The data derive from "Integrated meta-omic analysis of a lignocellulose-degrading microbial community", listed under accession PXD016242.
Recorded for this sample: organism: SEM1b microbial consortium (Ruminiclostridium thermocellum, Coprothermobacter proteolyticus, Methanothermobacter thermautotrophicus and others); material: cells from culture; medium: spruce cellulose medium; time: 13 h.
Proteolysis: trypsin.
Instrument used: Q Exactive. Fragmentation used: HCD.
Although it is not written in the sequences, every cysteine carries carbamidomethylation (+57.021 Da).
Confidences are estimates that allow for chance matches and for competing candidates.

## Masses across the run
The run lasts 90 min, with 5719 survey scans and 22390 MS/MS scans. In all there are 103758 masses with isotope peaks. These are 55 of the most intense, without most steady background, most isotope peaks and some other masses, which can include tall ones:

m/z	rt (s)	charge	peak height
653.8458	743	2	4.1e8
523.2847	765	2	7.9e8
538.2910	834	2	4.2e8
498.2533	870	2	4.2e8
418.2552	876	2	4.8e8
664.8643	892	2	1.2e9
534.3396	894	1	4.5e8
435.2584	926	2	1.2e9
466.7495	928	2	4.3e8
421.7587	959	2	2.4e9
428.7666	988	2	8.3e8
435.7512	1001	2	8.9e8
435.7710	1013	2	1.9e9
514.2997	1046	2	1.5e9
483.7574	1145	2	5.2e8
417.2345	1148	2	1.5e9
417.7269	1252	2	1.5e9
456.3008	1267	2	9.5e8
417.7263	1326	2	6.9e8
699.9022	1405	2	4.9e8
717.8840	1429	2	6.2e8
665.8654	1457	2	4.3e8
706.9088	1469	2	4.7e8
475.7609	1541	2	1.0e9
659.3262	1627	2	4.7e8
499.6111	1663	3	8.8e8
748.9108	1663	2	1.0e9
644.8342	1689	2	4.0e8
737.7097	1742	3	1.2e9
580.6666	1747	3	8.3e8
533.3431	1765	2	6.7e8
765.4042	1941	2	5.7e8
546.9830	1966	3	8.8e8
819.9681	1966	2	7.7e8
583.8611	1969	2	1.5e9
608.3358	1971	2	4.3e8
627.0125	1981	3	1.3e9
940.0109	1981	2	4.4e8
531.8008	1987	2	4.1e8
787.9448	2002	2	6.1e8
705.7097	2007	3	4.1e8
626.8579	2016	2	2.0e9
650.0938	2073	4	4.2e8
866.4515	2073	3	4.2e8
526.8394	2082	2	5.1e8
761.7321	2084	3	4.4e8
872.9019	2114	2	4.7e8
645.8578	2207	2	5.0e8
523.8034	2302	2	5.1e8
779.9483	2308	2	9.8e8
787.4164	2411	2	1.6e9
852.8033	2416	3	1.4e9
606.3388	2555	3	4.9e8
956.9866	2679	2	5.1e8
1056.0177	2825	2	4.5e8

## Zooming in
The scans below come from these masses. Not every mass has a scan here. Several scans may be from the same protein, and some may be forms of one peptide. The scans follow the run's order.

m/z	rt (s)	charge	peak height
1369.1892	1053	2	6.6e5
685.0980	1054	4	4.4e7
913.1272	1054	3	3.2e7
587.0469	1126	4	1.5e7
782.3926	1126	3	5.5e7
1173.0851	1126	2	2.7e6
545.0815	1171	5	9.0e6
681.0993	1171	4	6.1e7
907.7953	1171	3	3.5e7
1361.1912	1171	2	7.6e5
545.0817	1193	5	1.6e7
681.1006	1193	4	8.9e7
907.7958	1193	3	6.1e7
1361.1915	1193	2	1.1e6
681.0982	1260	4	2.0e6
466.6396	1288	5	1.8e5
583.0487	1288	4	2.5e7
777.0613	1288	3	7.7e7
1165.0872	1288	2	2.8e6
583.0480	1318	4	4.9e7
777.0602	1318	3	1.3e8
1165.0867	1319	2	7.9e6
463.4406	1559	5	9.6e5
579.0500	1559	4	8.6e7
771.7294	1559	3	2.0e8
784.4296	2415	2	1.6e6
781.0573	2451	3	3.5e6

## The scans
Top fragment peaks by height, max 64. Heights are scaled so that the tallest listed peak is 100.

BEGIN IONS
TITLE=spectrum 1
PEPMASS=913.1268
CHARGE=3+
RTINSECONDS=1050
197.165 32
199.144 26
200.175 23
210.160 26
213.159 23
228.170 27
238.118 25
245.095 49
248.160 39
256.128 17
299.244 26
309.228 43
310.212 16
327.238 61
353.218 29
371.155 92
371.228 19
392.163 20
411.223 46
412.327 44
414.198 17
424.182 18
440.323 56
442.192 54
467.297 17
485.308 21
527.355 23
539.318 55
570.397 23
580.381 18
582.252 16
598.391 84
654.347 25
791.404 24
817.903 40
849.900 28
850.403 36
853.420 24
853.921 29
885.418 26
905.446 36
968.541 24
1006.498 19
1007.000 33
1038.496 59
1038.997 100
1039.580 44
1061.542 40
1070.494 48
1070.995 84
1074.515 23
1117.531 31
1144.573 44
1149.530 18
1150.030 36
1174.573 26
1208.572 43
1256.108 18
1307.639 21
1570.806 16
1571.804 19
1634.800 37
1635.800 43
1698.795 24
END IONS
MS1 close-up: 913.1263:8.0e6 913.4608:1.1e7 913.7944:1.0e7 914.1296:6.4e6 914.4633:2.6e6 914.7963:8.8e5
Interpreted peaks: 248.16 [y2], 411.22 [y3], 539.32 [y4], 654.35 [y5], 791.40 [y6], 905.45 [y7], 1061.54 [y9], 1208.57 [y10], 1307.64 [y11], 1698.80 [y14], 849.90 [y14^2+], 885.42 [y15^2+], 1070.49 [y19^2+], 1149.53 [y21^2+], 228.17 [b2], 327.24 [b3], 440.32 [b4], 527.36 [b5], 598.39 [b6], 968.54 [b10], 1039.58 [b11], 1144.57 [y10-64], 1634.80 [y14-64], 817.90 [y14-64^2+], 853.42 [y15-64^2+], 1038.50 [y19-64^2+], 1117.53 [y21-64^2+], 210.16 [b2-18], 309.23 [b3-18], 310.21 [b3-17], 580.38 [b6-18], 200.18 [a2], 299.24 [a3], 412.33 [a4], 570.40 [a6], 199.14 [int(VV)], 213.16 [int(VI)], 238.12 [int(SAP-18)], 245.10 [int(PM(ox))], 256.13 [int(SAP)], 371.16 [int(PSAD)], 371.23 [int(VISA)], 392.16 [int(PM(ox)F)], 442.19 [int(PSADA)], 850.40 [y14^2+ isotope], 853.92 [y15-64^2+ isotope], 1039.00 [y19-64^2+ isotope], 1071.00 [y19^2+ isotope], 1150.03 [y21^2+ isotope], 1635.80 [y14-64 isotope]
Proposed peptide: KVVISAPSADAPM(ox)FVM(ox)GVNHDKYTK
Probability: 99%
Lower-ranked matches: nothing close
From: Glyceraldehyde-3-phosphate dehydrogenase (Cthe_0137, A3DBP9, Acetivibrio thermocellus)

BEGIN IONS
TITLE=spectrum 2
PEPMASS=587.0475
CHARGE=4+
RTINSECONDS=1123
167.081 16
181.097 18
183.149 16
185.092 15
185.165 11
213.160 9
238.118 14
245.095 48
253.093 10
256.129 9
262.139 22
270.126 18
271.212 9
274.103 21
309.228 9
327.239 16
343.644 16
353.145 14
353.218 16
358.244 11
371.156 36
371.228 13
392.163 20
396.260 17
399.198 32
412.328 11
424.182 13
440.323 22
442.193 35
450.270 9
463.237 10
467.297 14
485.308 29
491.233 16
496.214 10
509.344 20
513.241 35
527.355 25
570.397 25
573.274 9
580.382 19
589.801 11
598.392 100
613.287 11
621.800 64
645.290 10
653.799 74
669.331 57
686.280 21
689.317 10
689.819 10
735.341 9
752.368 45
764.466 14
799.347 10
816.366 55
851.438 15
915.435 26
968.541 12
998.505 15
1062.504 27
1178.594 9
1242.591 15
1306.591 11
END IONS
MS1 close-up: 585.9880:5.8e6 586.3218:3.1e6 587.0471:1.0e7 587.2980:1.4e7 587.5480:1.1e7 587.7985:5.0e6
Compared with scan 1, the neutral mass is about 392.20 Da lighter. Recurring here: scan 1's b3, b4, b5, b6 and b10. Shifted by that mass: that scan's y6 to 399.20 (y3 here), y7 to 513.24 (y4 here), y9 to 669.33 (y6 here), y10 to 816.37 (y7 here), y11 to 915.44 (y8 here).
Interpreted peaks: 262.14 [y2], 399.20 [y3], 513.24 [y4], 669.33 [y6], 816.37 [y7], 915.44 [y8], 1062.50 [y9], 1306.59 [y11], 653.80 [y11^2+], 689.32 [y12^2+], 327.24 [b3], 440.32 [b4], 527.36 [b5], 598.39 [b6], 968.54 [b10], 496.21 [y4-17], 752.37 [y7-64], 799.35 [y7-17], 851.44 [y8-64], 998.51 [y9-64], 1242.59 [y11-64], 621.80 [y11-64^2+], 645.29 [y11-17^2+], 309.23 [b3-18], 509.34 [b5-18], 580.38 [b6-18], 764.47 [b8-18], 412.33 [a4], 570.40 [a6], 167.08 [int(PS-18)], 185.09 [int(PS)], 185.17 [int(VI-28)], 213.16 [int(VI)], 238.12 [int(SAP-18)], 245.10 [int(PM(ox))], 253.09 [int(HD)], 256.13 [int(SAP)], 274.10 [int(SAD)], 371.16 [int(PSAD)], 371.23 [int(VISA)], 392.16 [int(PM(ox)F)], 442.19 [int(PSADA)], 491.23 [int(PM(ox)FV)], 689.82 [y12^2+ isotope]
Proposed peptide: KVVISAPSADAPM(ox)FVM(ox)GVNHDK
Probability: 99%
Lower-ranked matches: nothing close
From: Glyceraldehyde-3-phosphate dehydrogenase (Cthe_0137, A3DBP9, Acetivibrio thermocellus)

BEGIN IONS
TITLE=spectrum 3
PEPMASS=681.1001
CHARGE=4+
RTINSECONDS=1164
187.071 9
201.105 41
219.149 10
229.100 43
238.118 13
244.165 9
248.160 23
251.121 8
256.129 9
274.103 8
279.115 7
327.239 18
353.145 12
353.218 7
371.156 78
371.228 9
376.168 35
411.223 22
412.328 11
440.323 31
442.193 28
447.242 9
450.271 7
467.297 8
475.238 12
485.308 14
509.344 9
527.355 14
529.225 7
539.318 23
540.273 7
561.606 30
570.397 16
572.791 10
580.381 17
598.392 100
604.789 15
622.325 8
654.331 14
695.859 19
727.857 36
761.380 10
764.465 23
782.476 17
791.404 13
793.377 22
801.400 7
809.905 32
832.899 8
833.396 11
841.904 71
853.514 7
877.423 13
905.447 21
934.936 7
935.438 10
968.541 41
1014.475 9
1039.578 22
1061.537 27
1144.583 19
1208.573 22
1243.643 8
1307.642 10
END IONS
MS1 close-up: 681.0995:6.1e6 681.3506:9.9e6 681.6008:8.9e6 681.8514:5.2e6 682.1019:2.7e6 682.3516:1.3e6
Relative to scan 1, the neutral mass is about 15.99 Da lighter. Shared peaks include that scan's y2, y3, y4, y6, y7, y9, y10 and y11. Moved by the same mass, divided by the ion's charge: scan 1's y14^2+ to 841.90, y15^2+ to 877.42.
Interpreted peaks: 248.16 [y2], 411.22 [y3], 539.32 [y4], 791.40 [y6], 905.45 [y7], 1061.54 [y9], 1208.57 [y10], 604.79 [y10^2+], 1307.64 [y11], 654.33 [y11^2+], 727.86 [y12^2+], 793.38 [y13^2+], 841.90 [y14^2+], 561.61 [y14^3+], 877.42 [y15^2+], 934.94 [y16^2+], 327.24 [b3], 440.32 [b4], 527.36 [b5], 598.39 [b6], 782.48 [b8], 853.51 [b9], 968.54 [b10], 1039.58 [b11], 572.79 [y10-64^2+], 1243.64 [y11-64], 622.33 [y11-64^2+], 695.86 [y12-64^2+], 761.38 [y13-64^2+], 809.91 [y14-64^2+], 832.90 [y14-18^2+], 833.40 [y14-17^2+], 509.34 [b5-18], 580.38 [b6-18], 764.47 [b8-18], 412.33 [a4], 570.40 [a6], 187.07 [int(AD)], 201.11 [int(PM-28)], 229.10 [int(PM)], 238.12 [int(SAP-18)], 251.12 [int(MF-28)], 256.13 [int(SAP)], 274.10 [int(SAD)], 279.12 [int(MF)], 371.16 [int(PSAD)], 371.23 [int(VISA)], 376.17 [int(PMF)], 442.19 [int(PSADA)], 475.24 [int(PMFV)], 935.44 [y16^2+ isotope]
Proposed peptide: KVVISAPSADAPMFVM(ox)GVNHDKYTK
Probability: 99%
Lower-ranked matches: nothing close
From: Glyceraldehyde-3-phosphate dehydrogenase (Cthe_0137, A3DBP9, Acetivibrio thermocellus)

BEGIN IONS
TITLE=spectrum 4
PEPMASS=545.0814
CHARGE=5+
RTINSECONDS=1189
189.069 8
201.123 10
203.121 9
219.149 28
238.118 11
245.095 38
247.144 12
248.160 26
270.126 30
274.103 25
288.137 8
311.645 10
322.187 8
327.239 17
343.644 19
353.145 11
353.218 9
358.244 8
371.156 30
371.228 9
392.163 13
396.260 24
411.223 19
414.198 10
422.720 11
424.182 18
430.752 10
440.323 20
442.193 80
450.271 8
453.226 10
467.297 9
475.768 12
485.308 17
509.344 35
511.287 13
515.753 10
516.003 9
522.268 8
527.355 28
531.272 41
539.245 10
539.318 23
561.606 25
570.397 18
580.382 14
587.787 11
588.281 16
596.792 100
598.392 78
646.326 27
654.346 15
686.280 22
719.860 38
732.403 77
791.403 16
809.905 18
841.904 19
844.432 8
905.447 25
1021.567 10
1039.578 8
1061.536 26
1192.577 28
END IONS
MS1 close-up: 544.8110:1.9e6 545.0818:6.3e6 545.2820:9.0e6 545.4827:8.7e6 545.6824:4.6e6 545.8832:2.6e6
Same neutral mass as scan 3, in a different charge state and at about the same time. A modification may sit on another residue here, which would move the fragments between the two sites. Shared peaks include scan 3's y2, y3, y4, y6, y7, y9, y14^2+ and y14^3+.
Interpreted peaks: 248.16 [y2], 411.22 [y3], 539.32 [y4], 654.35 [y5], 791.40 [y6], 905.45 [y7], 453.23 [y7^2+], 1061.54 [y9], 531.27 [y9^2+], 1192.58 [y10], 596.79 [y10^2+], 646.33 [y11^2+], 719.86 [y12^2+], 841.90 [y14^2+], 561.61 [y14^3+], 327.24 [b3], 440.32 [b4], 527.36 [b5], 598.39 [b6], 1039.58 [b11], 522.27 [y9-18^2+], 587.79 [y10-18^2+], 588.28 [y10-17^2+], 809.91 [y14-64^2+], 509.34 [b5-18], 580.38 [b6-18], 475.77 [b10-18^2+], 1021.57 [b11-18], 511.29 [b11-18^2+], 570.40 [a6], 189.07 [int(MG)], 201.12 [int(IS)], 219.15 [int(FV-28)], 245.10 [int(PM(ox))], 247.14 [int(FV)], 274.10 [int(SAD)], 288.14 [int(VMG)], 371.16 [int(PSAD)], 371.23 [int(VISA)], 392.16 [int(PM(ox)F)], 442.19 [int(PSADA)], 539.25 [int(PSADAP)]
Proposed peptide: KVVISAPSADAPM(ox)FVMGVNHDKYTK
Probability: 99%
Lower-ranked matches: nothing close
From: Glyceraldehyde-3-phosphate dehydrogenase (Cthe_0137, A3DBP9, Acetivibrio thermocellus)

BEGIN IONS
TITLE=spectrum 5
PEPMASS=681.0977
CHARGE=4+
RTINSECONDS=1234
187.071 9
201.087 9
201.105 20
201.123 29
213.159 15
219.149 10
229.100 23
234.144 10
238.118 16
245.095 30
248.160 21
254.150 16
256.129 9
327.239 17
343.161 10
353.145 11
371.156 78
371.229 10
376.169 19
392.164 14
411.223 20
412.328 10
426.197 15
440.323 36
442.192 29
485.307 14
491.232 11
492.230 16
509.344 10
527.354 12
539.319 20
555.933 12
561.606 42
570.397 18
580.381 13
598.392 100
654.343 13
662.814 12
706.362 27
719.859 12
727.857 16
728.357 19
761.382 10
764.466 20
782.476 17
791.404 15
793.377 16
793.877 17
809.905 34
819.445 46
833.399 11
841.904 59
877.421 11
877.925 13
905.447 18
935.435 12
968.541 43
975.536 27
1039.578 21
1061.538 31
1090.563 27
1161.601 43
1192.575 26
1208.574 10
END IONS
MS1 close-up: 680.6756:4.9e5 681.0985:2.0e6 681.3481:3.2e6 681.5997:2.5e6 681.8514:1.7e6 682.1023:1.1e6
Same neutral mass as scan 4, in a different charge state. A modification may sit on another residue here, which would move the fragments between the two sites. Recurring here: scan 4's y3, y4, y5, y6, y7, y9, y14^2+ and y14^3+.
Interpreted peaks: 248.16 [y2], 411.22 [y3], 539.32 [y4], 654.34 [y5], 791.40 [y6], 905.45 [y7], 1061.54 [y9], 1208.57 [y10], 727.86 [y12^2+], 793.38 [y13^2+], 841.90 [y14^2+], 561.61 [y14^3+], 877.42 [y15^2+], 327.24 [b3], 440.32 [b4], 527.35 [b5], 598.39 [b6], 782.48 [b8], 968.54 [b10], 1039.58 [b11], 728.36 [b21^3+], 761.38 [y13-64^2+], 809.91 [y14-64^2+], 509.34 [b5-18], 580.38 [b6-18], 764.47 [b8-18], 412.33 [a4], 570.40 [a6], 187.07 [int(AD)], 201.11 [int(PM-28)], 201.12 [int(IS)], 213.16 [int(VI)], 229.10 [int(PM)], 238.12 [int(SAP-18)], 256.13 [int(SAP)], 343.16 [int(SAPS)], 371.16 [int(PSAD)], 371.23 [int(VISA)], 376.17 [int(PMF)], 442.19 [int(PSADA)], 793.88 [y13^2+ isotope], 877.93 [y15^2+ isotope]
Proposed peptide: KVVISAPSADAPMFVM(ox)GVNHDKYTK
Probability: 65%
Lower-ranked matches: KVVISAPSADAPM(ox)FVMGVNHDKYTK, probability 35%
From: Glyceraldehyde-3-phosphate dehydrogenase (Cthe_0137, A3DBP9, Acetivibrio thermocellus)

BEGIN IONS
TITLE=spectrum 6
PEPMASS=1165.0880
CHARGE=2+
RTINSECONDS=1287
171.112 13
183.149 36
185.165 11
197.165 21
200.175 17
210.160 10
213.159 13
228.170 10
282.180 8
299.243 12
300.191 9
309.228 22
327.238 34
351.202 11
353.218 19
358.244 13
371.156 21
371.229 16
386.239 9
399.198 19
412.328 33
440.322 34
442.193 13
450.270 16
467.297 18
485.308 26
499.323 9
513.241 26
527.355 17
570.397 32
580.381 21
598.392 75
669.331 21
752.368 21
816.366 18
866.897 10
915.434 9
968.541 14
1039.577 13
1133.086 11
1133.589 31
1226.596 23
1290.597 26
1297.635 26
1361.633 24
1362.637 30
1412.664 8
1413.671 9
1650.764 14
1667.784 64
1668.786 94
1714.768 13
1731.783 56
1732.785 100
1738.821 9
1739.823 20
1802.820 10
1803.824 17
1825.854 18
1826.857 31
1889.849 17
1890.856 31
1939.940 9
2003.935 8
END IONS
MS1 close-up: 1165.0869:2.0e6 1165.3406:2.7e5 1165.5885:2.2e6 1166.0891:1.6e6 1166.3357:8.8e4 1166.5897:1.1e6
Against scan 2, this peptide measures about 16.00 Da lighter. Shared peaks include scan 2's b5, b6, b10, y3, y4, y6, y7 and y8. Shifted by that mass: that scan's y11 to 1290.60.
Interpreted peaks: 399.20 [y3], 513.24 [y4], 669.33 [y6], 816.37 [y7], 915.43 [y8], 1290.60 [y11], 1361.63 [y12], 1731.78 [y16], 1802.82 [y17], 1889.85 [y18], 228.17 [b2], 327.24 [b3], 440.32 [b4], 527.36 [b5], 598.39 [b6], 968.54 [b10], 1039.58 [b11], 752.37 [y7-64], 1226.60 [y11-64], 1297.64 [y12-64], 1412.66 [y13-64], 1667.78 [y16-64], 1714.77 [y16-17], 1738.82 [y17-64], 1825.85 [y18-64], 210.16 [b2-18], 309.23 [b3-18], 580.38 [b6-18], 200.18 [a2], 299.24 [a3], 412.33 [a4], 570.40 [a6], 1133.09 [p-64^2+], 282.18 [int(VIS-18)], 300.19 [int(VIS)], 371.16 [int(PSAD)], 371.23 [int(VISA)], 442.19 [int(PSADA)], 1362.64 [y12 isotope], 1413.67 [y13-64 isotope], 1668.79 [y16-64 isotope], 1732.79 [y16 isotope], 1803.82 [y17 isotope], 1826.86 [y18-64 isotope], 1890.86 [y18 isotope]
Proposed peptide: KVVISAPSADAPMFVM(ox)GVNHDK
Probability: 99%
Lower-ranked matches: nothing close
From: Glyceraldehyde-3-phosphate dehydrogenase (Cthe_0137, A3DBP9, Acetivibrio thermocellus)

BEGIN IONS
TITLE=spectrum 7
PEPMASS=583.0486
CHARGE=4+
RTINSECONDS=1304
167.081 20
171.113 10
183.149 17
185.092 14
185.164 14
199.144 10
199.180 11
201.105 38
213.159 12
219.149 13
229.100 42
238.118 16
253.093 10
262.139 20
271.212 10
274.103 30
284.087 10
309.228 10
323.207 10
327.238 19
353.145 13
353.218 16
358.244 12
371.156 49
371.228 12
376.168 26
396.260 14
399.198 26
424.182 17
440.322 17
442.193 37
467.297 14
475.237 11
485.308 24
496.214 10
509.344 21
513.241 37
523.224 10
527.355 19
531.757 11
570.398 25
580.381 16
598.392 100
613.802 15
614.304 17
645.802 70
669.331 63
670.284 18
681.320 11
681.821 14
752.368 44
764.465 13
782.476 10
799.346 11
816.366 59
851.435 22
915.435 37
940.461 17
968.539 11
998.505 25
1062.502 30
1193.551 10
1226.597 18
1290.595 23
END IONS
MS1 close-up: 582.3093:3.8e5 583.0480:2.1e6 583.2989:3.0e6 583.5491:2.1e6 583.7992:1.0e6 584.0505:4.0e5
Same neutral mass as scan 6, at another charge and at about the same time. The peaks in common include scan 6's b6, b10, y3, y4, y6, y7, y8 and y11.
Interpreted peaks: 262.14 [y2], 399.20 [y3], 513.24 [y4], 669.33 [y6], 816.37 [y7], 915.44 [y8], 1062.50 [y9], 531.76 [y9^2+], 1193.55 [y10], 1290.60 [y11], 645.80 [y11^2+], 681.32 [y12^2+], 327.24 [b3], 440.32 [b4], 527.36 [b5], 598.39 [b6], 782.48 [b8], 968.54 [b10], 496.21 [y4-17], 752.37 [y7-64], 799.35 [y7-17], 851.44 [y8-64], 998.51 [y9-64], 1226.60 [y11-64], 613.80 [y11-64^2+], 309.23 [b3-18], 509.34 [b5-18], 580.38 [b6-18], 764.47 [b8-18], 570.40 [a6], 167.08 [int(PS-18)], 185.09 [int(PS)], 185.16 [int(VI-28)], 199.14 [int(VV)], 201.11 [int(PM-28)], 213.16 [int(VI)], 229.10 [int(PM)], 253.09 [int(HD)], 274.10 [int(SAD)], 371.16 [int(PSAD)], 371.23 [int(VISA)], 376.17 [int(PMF)], 442.19 [int(PSADA)], 475.24 [int(PMFV)], 614.30 [y11-64^2+ isotope], 681.82 [y12^2+ isotope]
Proposed peptide: KVVISAPSADAPMFVM(ox)GVNHDK
Probability: 99%
Lower-ranked matches: nothing close
From: Glyceraldehyde-3-phosphate dehydrogenase (Cthe_0137, A3DBP9, Acetivibrio thermocellus)

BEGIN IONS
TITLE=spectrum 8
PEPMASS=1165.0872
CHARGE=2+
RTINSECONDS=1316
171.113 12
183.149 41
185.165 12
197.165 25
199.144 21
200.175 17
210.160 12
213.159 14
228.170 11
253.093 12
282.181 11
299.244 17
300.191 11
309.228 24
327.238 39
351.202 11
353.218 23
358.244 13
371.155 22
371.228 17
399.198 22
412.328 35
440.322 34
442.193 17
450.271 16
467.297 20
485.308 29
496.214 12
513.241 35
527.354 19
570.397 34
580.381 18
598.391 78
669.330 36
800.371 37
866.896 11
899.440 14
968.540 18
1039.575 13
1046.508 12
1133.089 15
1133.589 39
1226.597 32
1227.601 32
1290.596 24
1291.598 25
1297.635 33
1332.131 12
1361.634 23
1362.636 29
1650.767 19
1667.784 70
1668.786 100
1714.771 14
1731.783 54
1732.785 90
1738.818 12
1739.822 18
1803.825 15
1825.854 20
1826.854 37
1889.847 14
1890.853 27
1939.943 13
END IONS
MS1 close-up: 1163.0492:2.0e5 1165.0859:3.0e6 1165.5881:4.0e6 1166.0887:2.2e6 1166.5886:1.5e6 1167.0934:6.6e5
Same precursor as scan 6 and at about the same time. A modification may sit on another residue here, which would move the fragments between the two sites. Recurring here: that scan's b11, y3, y4, y6, y11, y12, y16 and y18.
Interpreted peaks: 399.20 [y3], 513.24 [y4], 669.33 [y6], 800.37 [y7], 899.44 [y8], 1046.51 [y9], 1290.60 [y11], 1361.63 [y12], 1731.78 [y16], 1889.85 [y18], 228.17 [b2], 327.24 [b3], 440.32 [b4], 527.35 [b5], 598.39 [b6], 968.54 [b10], 1039.58 [b11], 496.21 [y4-17], 1226.60 [y11-64], 1297.64 [y12-64], 1667.78 [y16-64], 1738.82 [y17-64], 1825.85 [y18-64], 210.16 [b2-18], 309.23 [b3-18], 580.38 [b6-18], 200.18 [a2], 299.24 [a3], 412.33 [a4], 570.40 [a6], 1133.09 [p-64^2+], 282.18 [int(VIS-18)], 300.19 [int(VIS)], 371.16 [int(PSAD)], 371.23 [int(VISA)], 442.19 [int(PSADA)], 1227.60 [y11-64 isotope], 1291.60 [y11 isotope], 1362.64 [y12 isotope], 1668.79 [y16-64 isotope], 1732.79 [y16 isotope], 1739.82 [y17-64 isotope], 1826.85 [y18-64 isotope], 1890.85 [y18 isotope]
Proposed peptide: KVVISAPSADAPM(ox)FVMGVNHDK
Probability: 99%
Lower-ranked matches: nothing close
From: Glyceraldehyde-3-phosphate dehydrogenase (Cthe_0137, A3DBP9, Acetivibrio thermocellus)

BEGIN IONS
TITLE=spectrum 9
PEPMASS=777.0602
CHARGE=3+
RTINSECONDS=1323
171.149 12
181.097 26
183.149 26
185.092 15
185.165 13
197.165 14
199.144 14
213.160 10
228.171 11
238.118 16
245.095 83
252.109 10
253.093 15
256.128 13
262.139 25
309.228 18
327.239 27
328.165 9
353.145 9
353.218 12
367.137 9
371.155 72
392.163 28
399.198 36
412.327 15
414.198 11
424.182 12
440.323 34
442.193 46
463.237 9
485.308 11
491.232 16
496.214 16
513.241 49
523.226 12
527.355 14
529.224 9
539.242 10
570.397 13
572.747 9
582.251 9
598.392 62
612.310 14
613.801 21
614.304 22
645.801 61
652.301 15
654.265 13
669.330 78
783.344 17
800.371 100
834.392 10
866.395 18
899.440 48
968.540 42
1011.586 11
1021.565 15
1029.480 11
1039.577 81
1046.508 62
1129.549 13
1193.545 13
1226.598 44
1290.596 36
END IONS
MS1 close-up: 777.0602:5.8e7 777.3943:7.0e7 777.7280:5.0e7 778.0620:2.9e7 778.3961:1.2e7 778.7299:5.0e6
Same neutral mass as scan 8, in a different charge state and at about the same time. The peaks in common include scan 8's b11, y3, y4, y6, y7, y8, y9 and y11.
Interpreted peaks: 262.14 [y2], 399.20 [y3], 513.24 [y4], 612.31 [y5], 669.33 [y6], 800.37 [y7], 899.44 [y8], 1046.51 [y9], 1193.55 [y10], 1290.60 [y11], 645.80 [y11^2+], 866.40 [y16^2+], 228.17 [b2], 327.24 [b3], 440.32 [b4], 527.36 [b5], 598.39 [b6], 968.54 [b10], 1039.58 [b11], 496.21 [y4-17], 652.30 [y6-17], 783.34 [y7-17], 1029.48 [y9-17], 1129.55 [y10-64], 1226.60 [y11-64], 613.80 [y11-64^2+], 834.39 [y16-64^2+], 309.23 [b3-18], 1021.57 [b11-18], 412.33 [a4], 570.40 [a6], 1011.59 [a11], 171.15 [int(VV-28)], 185.09 [int(PS)], 185.17 [int(VI-28)], 199.14 [int(VV)], 213.16 [int(VI)], 238.12 [int(SAP-18)], 245.10 [int(PM(ox))], 252.11 [int(NH)], 253.09 [int(HD)], 256.13 [int(SAP)], 367.14 [int(NHD)], 371.16 [int(PSAD)], 392.16 [int(PM(ox)F)], 442.19 [int(PSADA)], 491.23 [int(PM(ox)FV)], 539.24 [int(PSADAP)], 614.30 [y11-64^2+ isotope]
Proposed peptide: KVVISAPSADAPM(ox)FVMGVNHDK
Probability: 99%
Lower-ranked matches: nothing close
From: Glyceraldehyde-3-phosphate dehydrogenase (Cthe_0137, A3DBP9, Acetivibrio thermocellus)

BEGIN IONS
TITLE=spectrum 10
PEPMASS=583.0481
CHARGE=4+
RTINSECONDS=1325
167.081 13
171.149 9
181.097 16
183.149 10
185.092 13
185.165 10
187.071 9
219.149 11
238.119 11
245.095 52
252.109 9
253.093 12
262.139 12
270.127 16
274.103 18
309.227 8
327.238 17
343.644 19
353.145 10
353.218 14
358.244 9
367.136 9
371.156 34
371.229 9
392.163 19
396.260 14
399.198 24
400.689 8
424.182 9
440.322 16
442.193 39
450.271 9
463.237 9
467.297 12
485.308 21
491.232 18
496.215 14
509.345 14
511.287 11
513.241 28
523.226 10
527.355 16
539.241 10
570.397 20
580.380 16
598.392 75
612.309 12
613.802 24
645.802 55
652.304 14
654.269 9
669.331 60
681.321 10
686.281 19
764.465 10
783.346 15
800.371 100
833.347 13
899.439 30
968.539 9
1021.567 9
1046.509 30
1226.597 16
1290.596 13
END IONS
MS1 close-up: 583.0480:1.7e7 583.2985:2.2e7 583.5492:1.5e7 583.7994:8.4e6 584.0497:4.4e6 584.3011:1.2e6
The same neutral mass as scan 6, at another charge. A modification may sit on another residue here, which would move the fragments between the two sites. Shared peaks include that scan's b4, b5, b6, b10, y3, y4, y6 and y11.
Interpreted peaks: 262.14 [y2], 399.20 [y3], 513.24 [y4], 612.31 [y5], 669.33 [y6], 800.37 [y7], 400.69 [y7^2+], 899.44 [y8], 1046.51 [y9], 1290.60 [y11], 645.80 [y11^2+], 681.32 [y12^2+], 327.24 [b3], 440.32 [b4], 527.36 [b5], 598.39 [b6], 968.54 [b10], 496.22 [y4-17], 652.30 [y6-17], 783.35 [y7-17], 1226.60 [y11-64], 613.80 [y11-64^2+], 309.23 [b3-18], 509.35 [b5-18], 580.38 [b6-18], 764.47 [b8-18], 1021.57 [b11-18], 511.29 [b11-18^2+], 570.40 [a6], 167.08 [int(PS-18)], 185.09 [int(PS)], 187.07 [int(AD)], 245.10 [int(PM(ox))], 252.11 [int(NH)], 253.09 [int(HD)], 274.10 [int(SAD)], 367.14 [int(NHD)], 371.16 [int(PSAD)], 371.23 [int(VISA)], 392.16 [int(PM(ox)F)], 442.19 [int(PSADA)], 491.23 [int(PM(ox)FV)]
Proposed peptide: KVVISAPSADAPM(ox)FVMGVNHDK
Probability: 99%
Lower-ranked matches: nothing close
From: Glyceraldehyde-3-phosphate dehydrogenase (Cthe_0137, A3DBP9, Acetivibrio thermocellus)

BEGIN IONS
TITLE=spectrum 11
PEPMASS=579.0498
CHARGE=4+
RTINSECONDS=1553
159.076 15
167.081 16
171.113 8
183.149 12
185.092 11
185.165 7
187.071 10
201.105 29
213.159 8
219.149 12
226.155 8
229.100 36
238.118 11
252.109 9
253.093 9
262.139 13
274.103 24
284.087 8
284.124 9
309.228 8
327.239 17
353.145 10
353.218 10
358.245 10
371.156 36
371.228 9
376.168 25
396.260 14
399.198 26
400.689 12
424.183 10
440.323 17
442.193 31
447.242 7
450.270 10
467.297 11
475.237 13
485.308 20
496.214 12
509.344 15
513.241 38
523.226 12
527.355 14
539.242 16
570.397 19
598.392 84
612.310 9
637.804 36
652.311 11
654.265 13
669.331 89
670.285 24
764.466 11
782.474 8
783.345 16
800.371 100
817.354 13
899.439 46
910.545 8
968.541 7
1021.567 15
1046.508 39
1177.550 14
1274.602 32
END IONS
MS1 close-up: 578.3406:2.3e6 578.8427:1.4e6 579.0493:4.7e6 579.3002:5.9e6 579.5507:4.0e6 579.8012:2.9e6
Compared with scan 9, this peptide measures about 15.99 Da lighter. Shared peaks include scan 9's y2, y3, y4, y5, y6, y7, y8 and y9. Shifted by that mass, divided by the ion's charge: scan 9's y10 to 1177.55, y11 to 1274.60, y11^2+ to 637.80.
Interpreted peaks: 262.14 [y2], 399.20 [y3], 513.24 [y4], 612.31 [y5], 669.33 [y6], 800.37 [y7], 400.69 [y7^2+], 899.44 [y8], 1046.51 [y9], 1177.55 [y10], 1274.60 [y11], 637.80 [y11^2+], 327.24 [b3], 440.32 [b4], 527.36 [b5], 598.39 [b6], 782.47 [b8], 968.54 [b10], 496.21 [y4-17], 652.31 [y6-17], 783.35 [y7-17], 309.23 [b3-18], 509.34 [b5-18], 764.47 [b8-18], 1021.57 [b11-18], 570.40 [a6], 159.08 [int(SA)], 167.08 [int(PS-18)], 185.09 [int(PS)], 185.17 [int(VI-28)], 187.07 [int(AD)], 201.11 [int(PM-28)], 213.16 [int(VI)], 229.10 [int(PM)], 252.11 [int(NH)], 253.09 [int(HD)], 274.10 [int(SAD)], 284.12 [int(DAP)], 371.16 [int(PSAD)], 371.23 [int(VISA)], 376.17 [int(PMF)], 442.19 [int(PSADA)], 475.24 [int(PMFV)], 539.24 [int(PSADAP)]
Proposed peptide: KVVISAPSADAPMFVMGVNHDK
Probability: 99%
Lower-ranked matches: nothing close
From: Glyceraldehyde-3-phosphate dehydrogenase (Cthe_0137, A3DBP9, Acetivibrio thermocellus)

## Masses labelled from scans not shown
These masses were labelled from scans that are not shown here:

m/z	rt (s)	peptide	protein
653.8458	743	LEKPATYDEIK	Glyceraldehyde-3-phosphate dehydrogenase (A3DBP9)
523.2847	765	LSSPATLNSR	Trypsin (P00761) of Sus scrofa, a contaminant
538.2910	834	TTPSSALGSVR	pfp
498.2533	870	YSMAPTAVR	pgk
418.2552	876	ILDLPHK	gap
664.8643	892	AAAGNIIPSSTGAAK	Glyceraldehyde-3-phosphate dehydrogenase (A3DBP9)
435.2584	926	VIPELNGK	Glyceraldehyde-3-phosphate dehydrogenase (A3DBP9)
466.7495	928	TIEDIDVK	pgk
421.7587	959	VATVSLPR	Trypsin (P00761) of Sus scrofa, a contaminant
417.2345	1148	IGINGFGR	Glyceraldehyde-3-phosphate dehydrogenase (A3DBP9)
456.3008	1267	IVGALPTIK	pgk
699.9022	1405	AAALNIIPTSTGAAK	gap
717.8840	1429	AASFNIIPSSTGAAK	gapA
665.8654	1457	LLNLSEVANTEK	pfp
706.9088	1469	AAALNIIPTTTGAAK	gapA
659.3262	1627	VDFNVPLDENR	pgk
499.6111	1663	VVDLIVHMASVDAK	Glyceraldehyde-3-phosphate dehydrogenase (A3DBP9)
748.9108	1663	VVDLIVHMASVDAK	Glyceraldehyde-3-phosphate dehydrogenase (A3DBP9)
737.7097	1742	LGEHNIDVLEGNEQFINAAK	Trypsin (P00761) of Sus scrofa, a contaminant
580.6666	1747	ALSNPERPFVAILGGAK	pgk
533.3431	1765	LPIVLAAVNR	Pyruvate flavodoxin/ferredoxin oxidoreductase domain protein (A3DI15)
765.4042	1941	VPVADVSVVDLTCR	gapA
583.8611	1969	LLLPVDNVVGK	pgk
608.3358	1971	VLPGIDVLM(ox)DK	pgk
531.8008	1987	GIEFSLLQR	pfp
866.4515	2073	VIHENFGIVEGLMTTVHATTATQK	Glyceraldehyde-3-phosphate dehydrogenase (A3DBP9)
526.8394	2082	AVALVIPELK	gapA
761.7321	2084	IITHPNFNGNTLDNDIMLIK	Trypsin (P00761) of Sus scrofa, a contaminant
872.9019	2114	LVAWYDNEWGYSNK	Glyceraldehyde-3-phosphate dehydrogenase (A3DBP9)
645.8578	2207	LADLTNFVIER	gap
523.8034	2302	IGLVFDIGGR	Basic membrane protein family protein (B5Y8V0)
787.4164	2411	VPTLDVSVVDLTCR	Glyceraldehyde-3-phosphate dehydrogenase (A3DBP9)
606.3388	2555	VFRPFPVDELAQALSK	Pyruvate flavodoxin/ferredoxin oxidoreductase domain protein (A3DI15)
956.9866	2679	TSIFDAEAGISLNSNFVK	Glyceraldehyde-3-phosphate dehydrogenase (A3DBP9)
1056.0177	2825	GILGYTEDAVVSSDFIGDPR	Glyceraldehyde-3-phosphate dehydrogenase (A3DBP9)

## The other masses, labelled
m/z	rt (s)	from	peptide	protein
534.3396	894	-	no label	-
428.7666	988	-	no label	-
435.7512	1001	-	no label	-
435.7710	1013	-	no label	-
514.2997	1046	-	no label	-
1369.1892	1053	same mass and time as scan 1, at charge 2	KVVISAPSADAPM(ox)FVM(ox)GVNHDKYTK	Glyceraldehyde-3-phosphate dehydrogenase (A3DBP9)
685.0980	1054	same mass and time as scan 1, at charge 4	KVVISAPSADAPM(ox)FVM(ox)GVNHDKYTK	Glyceraldehyde-3-phosphate dehydrogenase (A3DBP9)
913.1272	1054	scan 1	KVVISAPSADAPM(ox)FVM(ox)GVNHDKYTK	Glyceraldehyde-3-phosphate dehydrogenase (A3DBP9)
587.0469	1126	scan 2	KVVISAPSADAPM(ox)FVM(ox)GVNHDK	Glyceraldehyde-3-phosphate dehydrogenase (A3DBP9)
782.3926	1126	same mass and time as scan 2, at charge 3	KVVISAPSADAPM(ox)FVM(ox)GVNHDK	Glyceraldehyde-3-phosphate dehydrogenase (A3DBP9)
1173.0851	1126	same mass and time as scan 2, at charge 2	KVVISAPSADAPM(ox)FVM(ox)GVNHDK	Glyceraldehyde-3-phosphate dehydrogenase (A3DBP9)
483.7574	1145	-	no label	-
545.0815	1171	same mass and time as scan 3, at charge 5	KVVISAPSADAPMFVM(ox)GVNHDKYTK	Glyceraldehyde-3-phosphate dehydrogenase (A3DBP9)
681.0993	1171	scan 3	KVVISAPSADAPMFVM(ox)GVNHDKYTK	Glyceraldehyde-3-phosphate dehydrogenase (A3DBP9)
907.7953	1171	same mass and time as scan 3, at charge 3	KVVISAPSADAPMFVM(ox)GVNHDKYTK	Glyceraldehyde-3-phosphate dehydrogenase (A3DBP9)
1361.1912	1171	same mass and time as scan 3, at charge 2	KVVISAPSADAPMFVM(ox)GVNHDKYTK	Glyceraldehyde-3-phosphate dehydrogenase (A3DBP9)
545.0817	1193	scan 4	KVVISAPSADAPM(ox)FVMGVNHDKYTK	Glyceraldehyde-3-phosphate dehydrogenase (A3DBP9)
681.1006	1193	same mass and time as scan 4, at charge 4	KVVISAPSADAPM(ox)FVMGVNHDKYTK	Glyceraldehyde-3-phosphate dehydrogenase (A3DBP9)
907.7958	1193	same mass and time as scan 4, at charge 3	KVVISAPSADAPM(ox)FVMGVNHDKYTK	Glyceraldehyde-3-phosphate dehydrogenase (A3DBP9)
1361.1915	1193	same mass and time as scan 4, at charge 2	KVVISAPSADAPM(ox)FVMGVNHDKYTK	Glyceraldehyde-3-phosphate dehydrogenase (A3DBP9)
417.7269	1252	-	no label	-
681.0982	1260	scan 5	KVVISAPSADAPMFVM(ox)GVNHDKYTK (site uncertain)	Glyceraldehyde-3-phosphate dehydrogenase (A3DBP9)
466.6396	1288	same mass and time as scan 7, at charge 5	KVVISAPSADAPMFVM(ox)GVNHDK	Glyceraldehyde-3-phosphate dehydrogenase (A3DBP9)
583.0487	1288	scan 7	KVVISAPSADAPMFVM(ox)GVNHDK	Glyceraldehyde-3-phosphate dehydrogenase (A3DBP9)
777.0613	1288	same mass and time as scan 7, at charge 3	KVVISAPSADAPMFVM(ox)GVNHDK	Glyceraldehyde-3-phosphate dehydrogenase (A3DBP9)
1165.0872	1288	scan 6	KVVISAPSADAPMFVM(ox)GVNHDK	Glyceraldehyde-3-phosphate dehydrogenase (A3DBP9)
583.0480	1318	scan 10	KVVISAPSADAPM(ox)FVMGVNHDK	Glyceraldehyde-3-phosphate dehydrogenase (A3DBP9)
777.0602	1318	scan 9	KVVISAPSADAPM(ox)FVMGVNHDK	Glyceraldehyde-3-phosphate dehydrogenase (A3DBP9)
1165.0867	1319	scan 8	KVVISAPSADAPM(ox)FVMGVNHDK	Glyceraldehyde-3-phosphate dehydrogenase (A3DBP9)
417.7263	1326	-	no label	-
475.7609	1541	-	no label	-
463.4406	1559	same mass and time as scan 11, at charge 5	KVVISAPSADAPMFVMGVNHDK	Glyceraldehyde-3-phosphate dehydrogenase (A3DBP9)
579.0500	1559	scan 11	KVVISAPSADAPMFVMGVNHDK	Glyceraldehyde-3-phosphate dehydrogenase (A3DBP9)
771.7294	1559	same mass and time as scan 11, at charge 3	KVVISAPSADAPMFVMGVNHDK	Glyceraldehyde-3-phosphate dehydrogenase (A3DBP9)
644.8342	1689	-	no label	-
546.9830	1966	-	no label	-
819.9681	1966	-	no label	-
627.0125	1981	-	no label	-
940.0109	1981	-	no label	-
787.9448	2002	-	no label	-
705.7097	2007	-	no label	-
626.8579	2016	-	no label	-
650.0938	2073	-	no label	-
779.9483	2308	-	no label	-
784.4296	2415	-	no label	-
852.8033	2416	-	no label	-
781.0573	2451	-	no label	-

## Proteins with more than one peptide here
- Scans 1, 2, 3, 4, 5, 6, 7, 8, 9, 10 and 11: 2 peptides of Glyceraldehyde-3-phosphate dehydrogenase (Cthe_0137, A3DBP9, Acetivibrio thermocellus). These scans cover residues 117-141 of its 336 residues.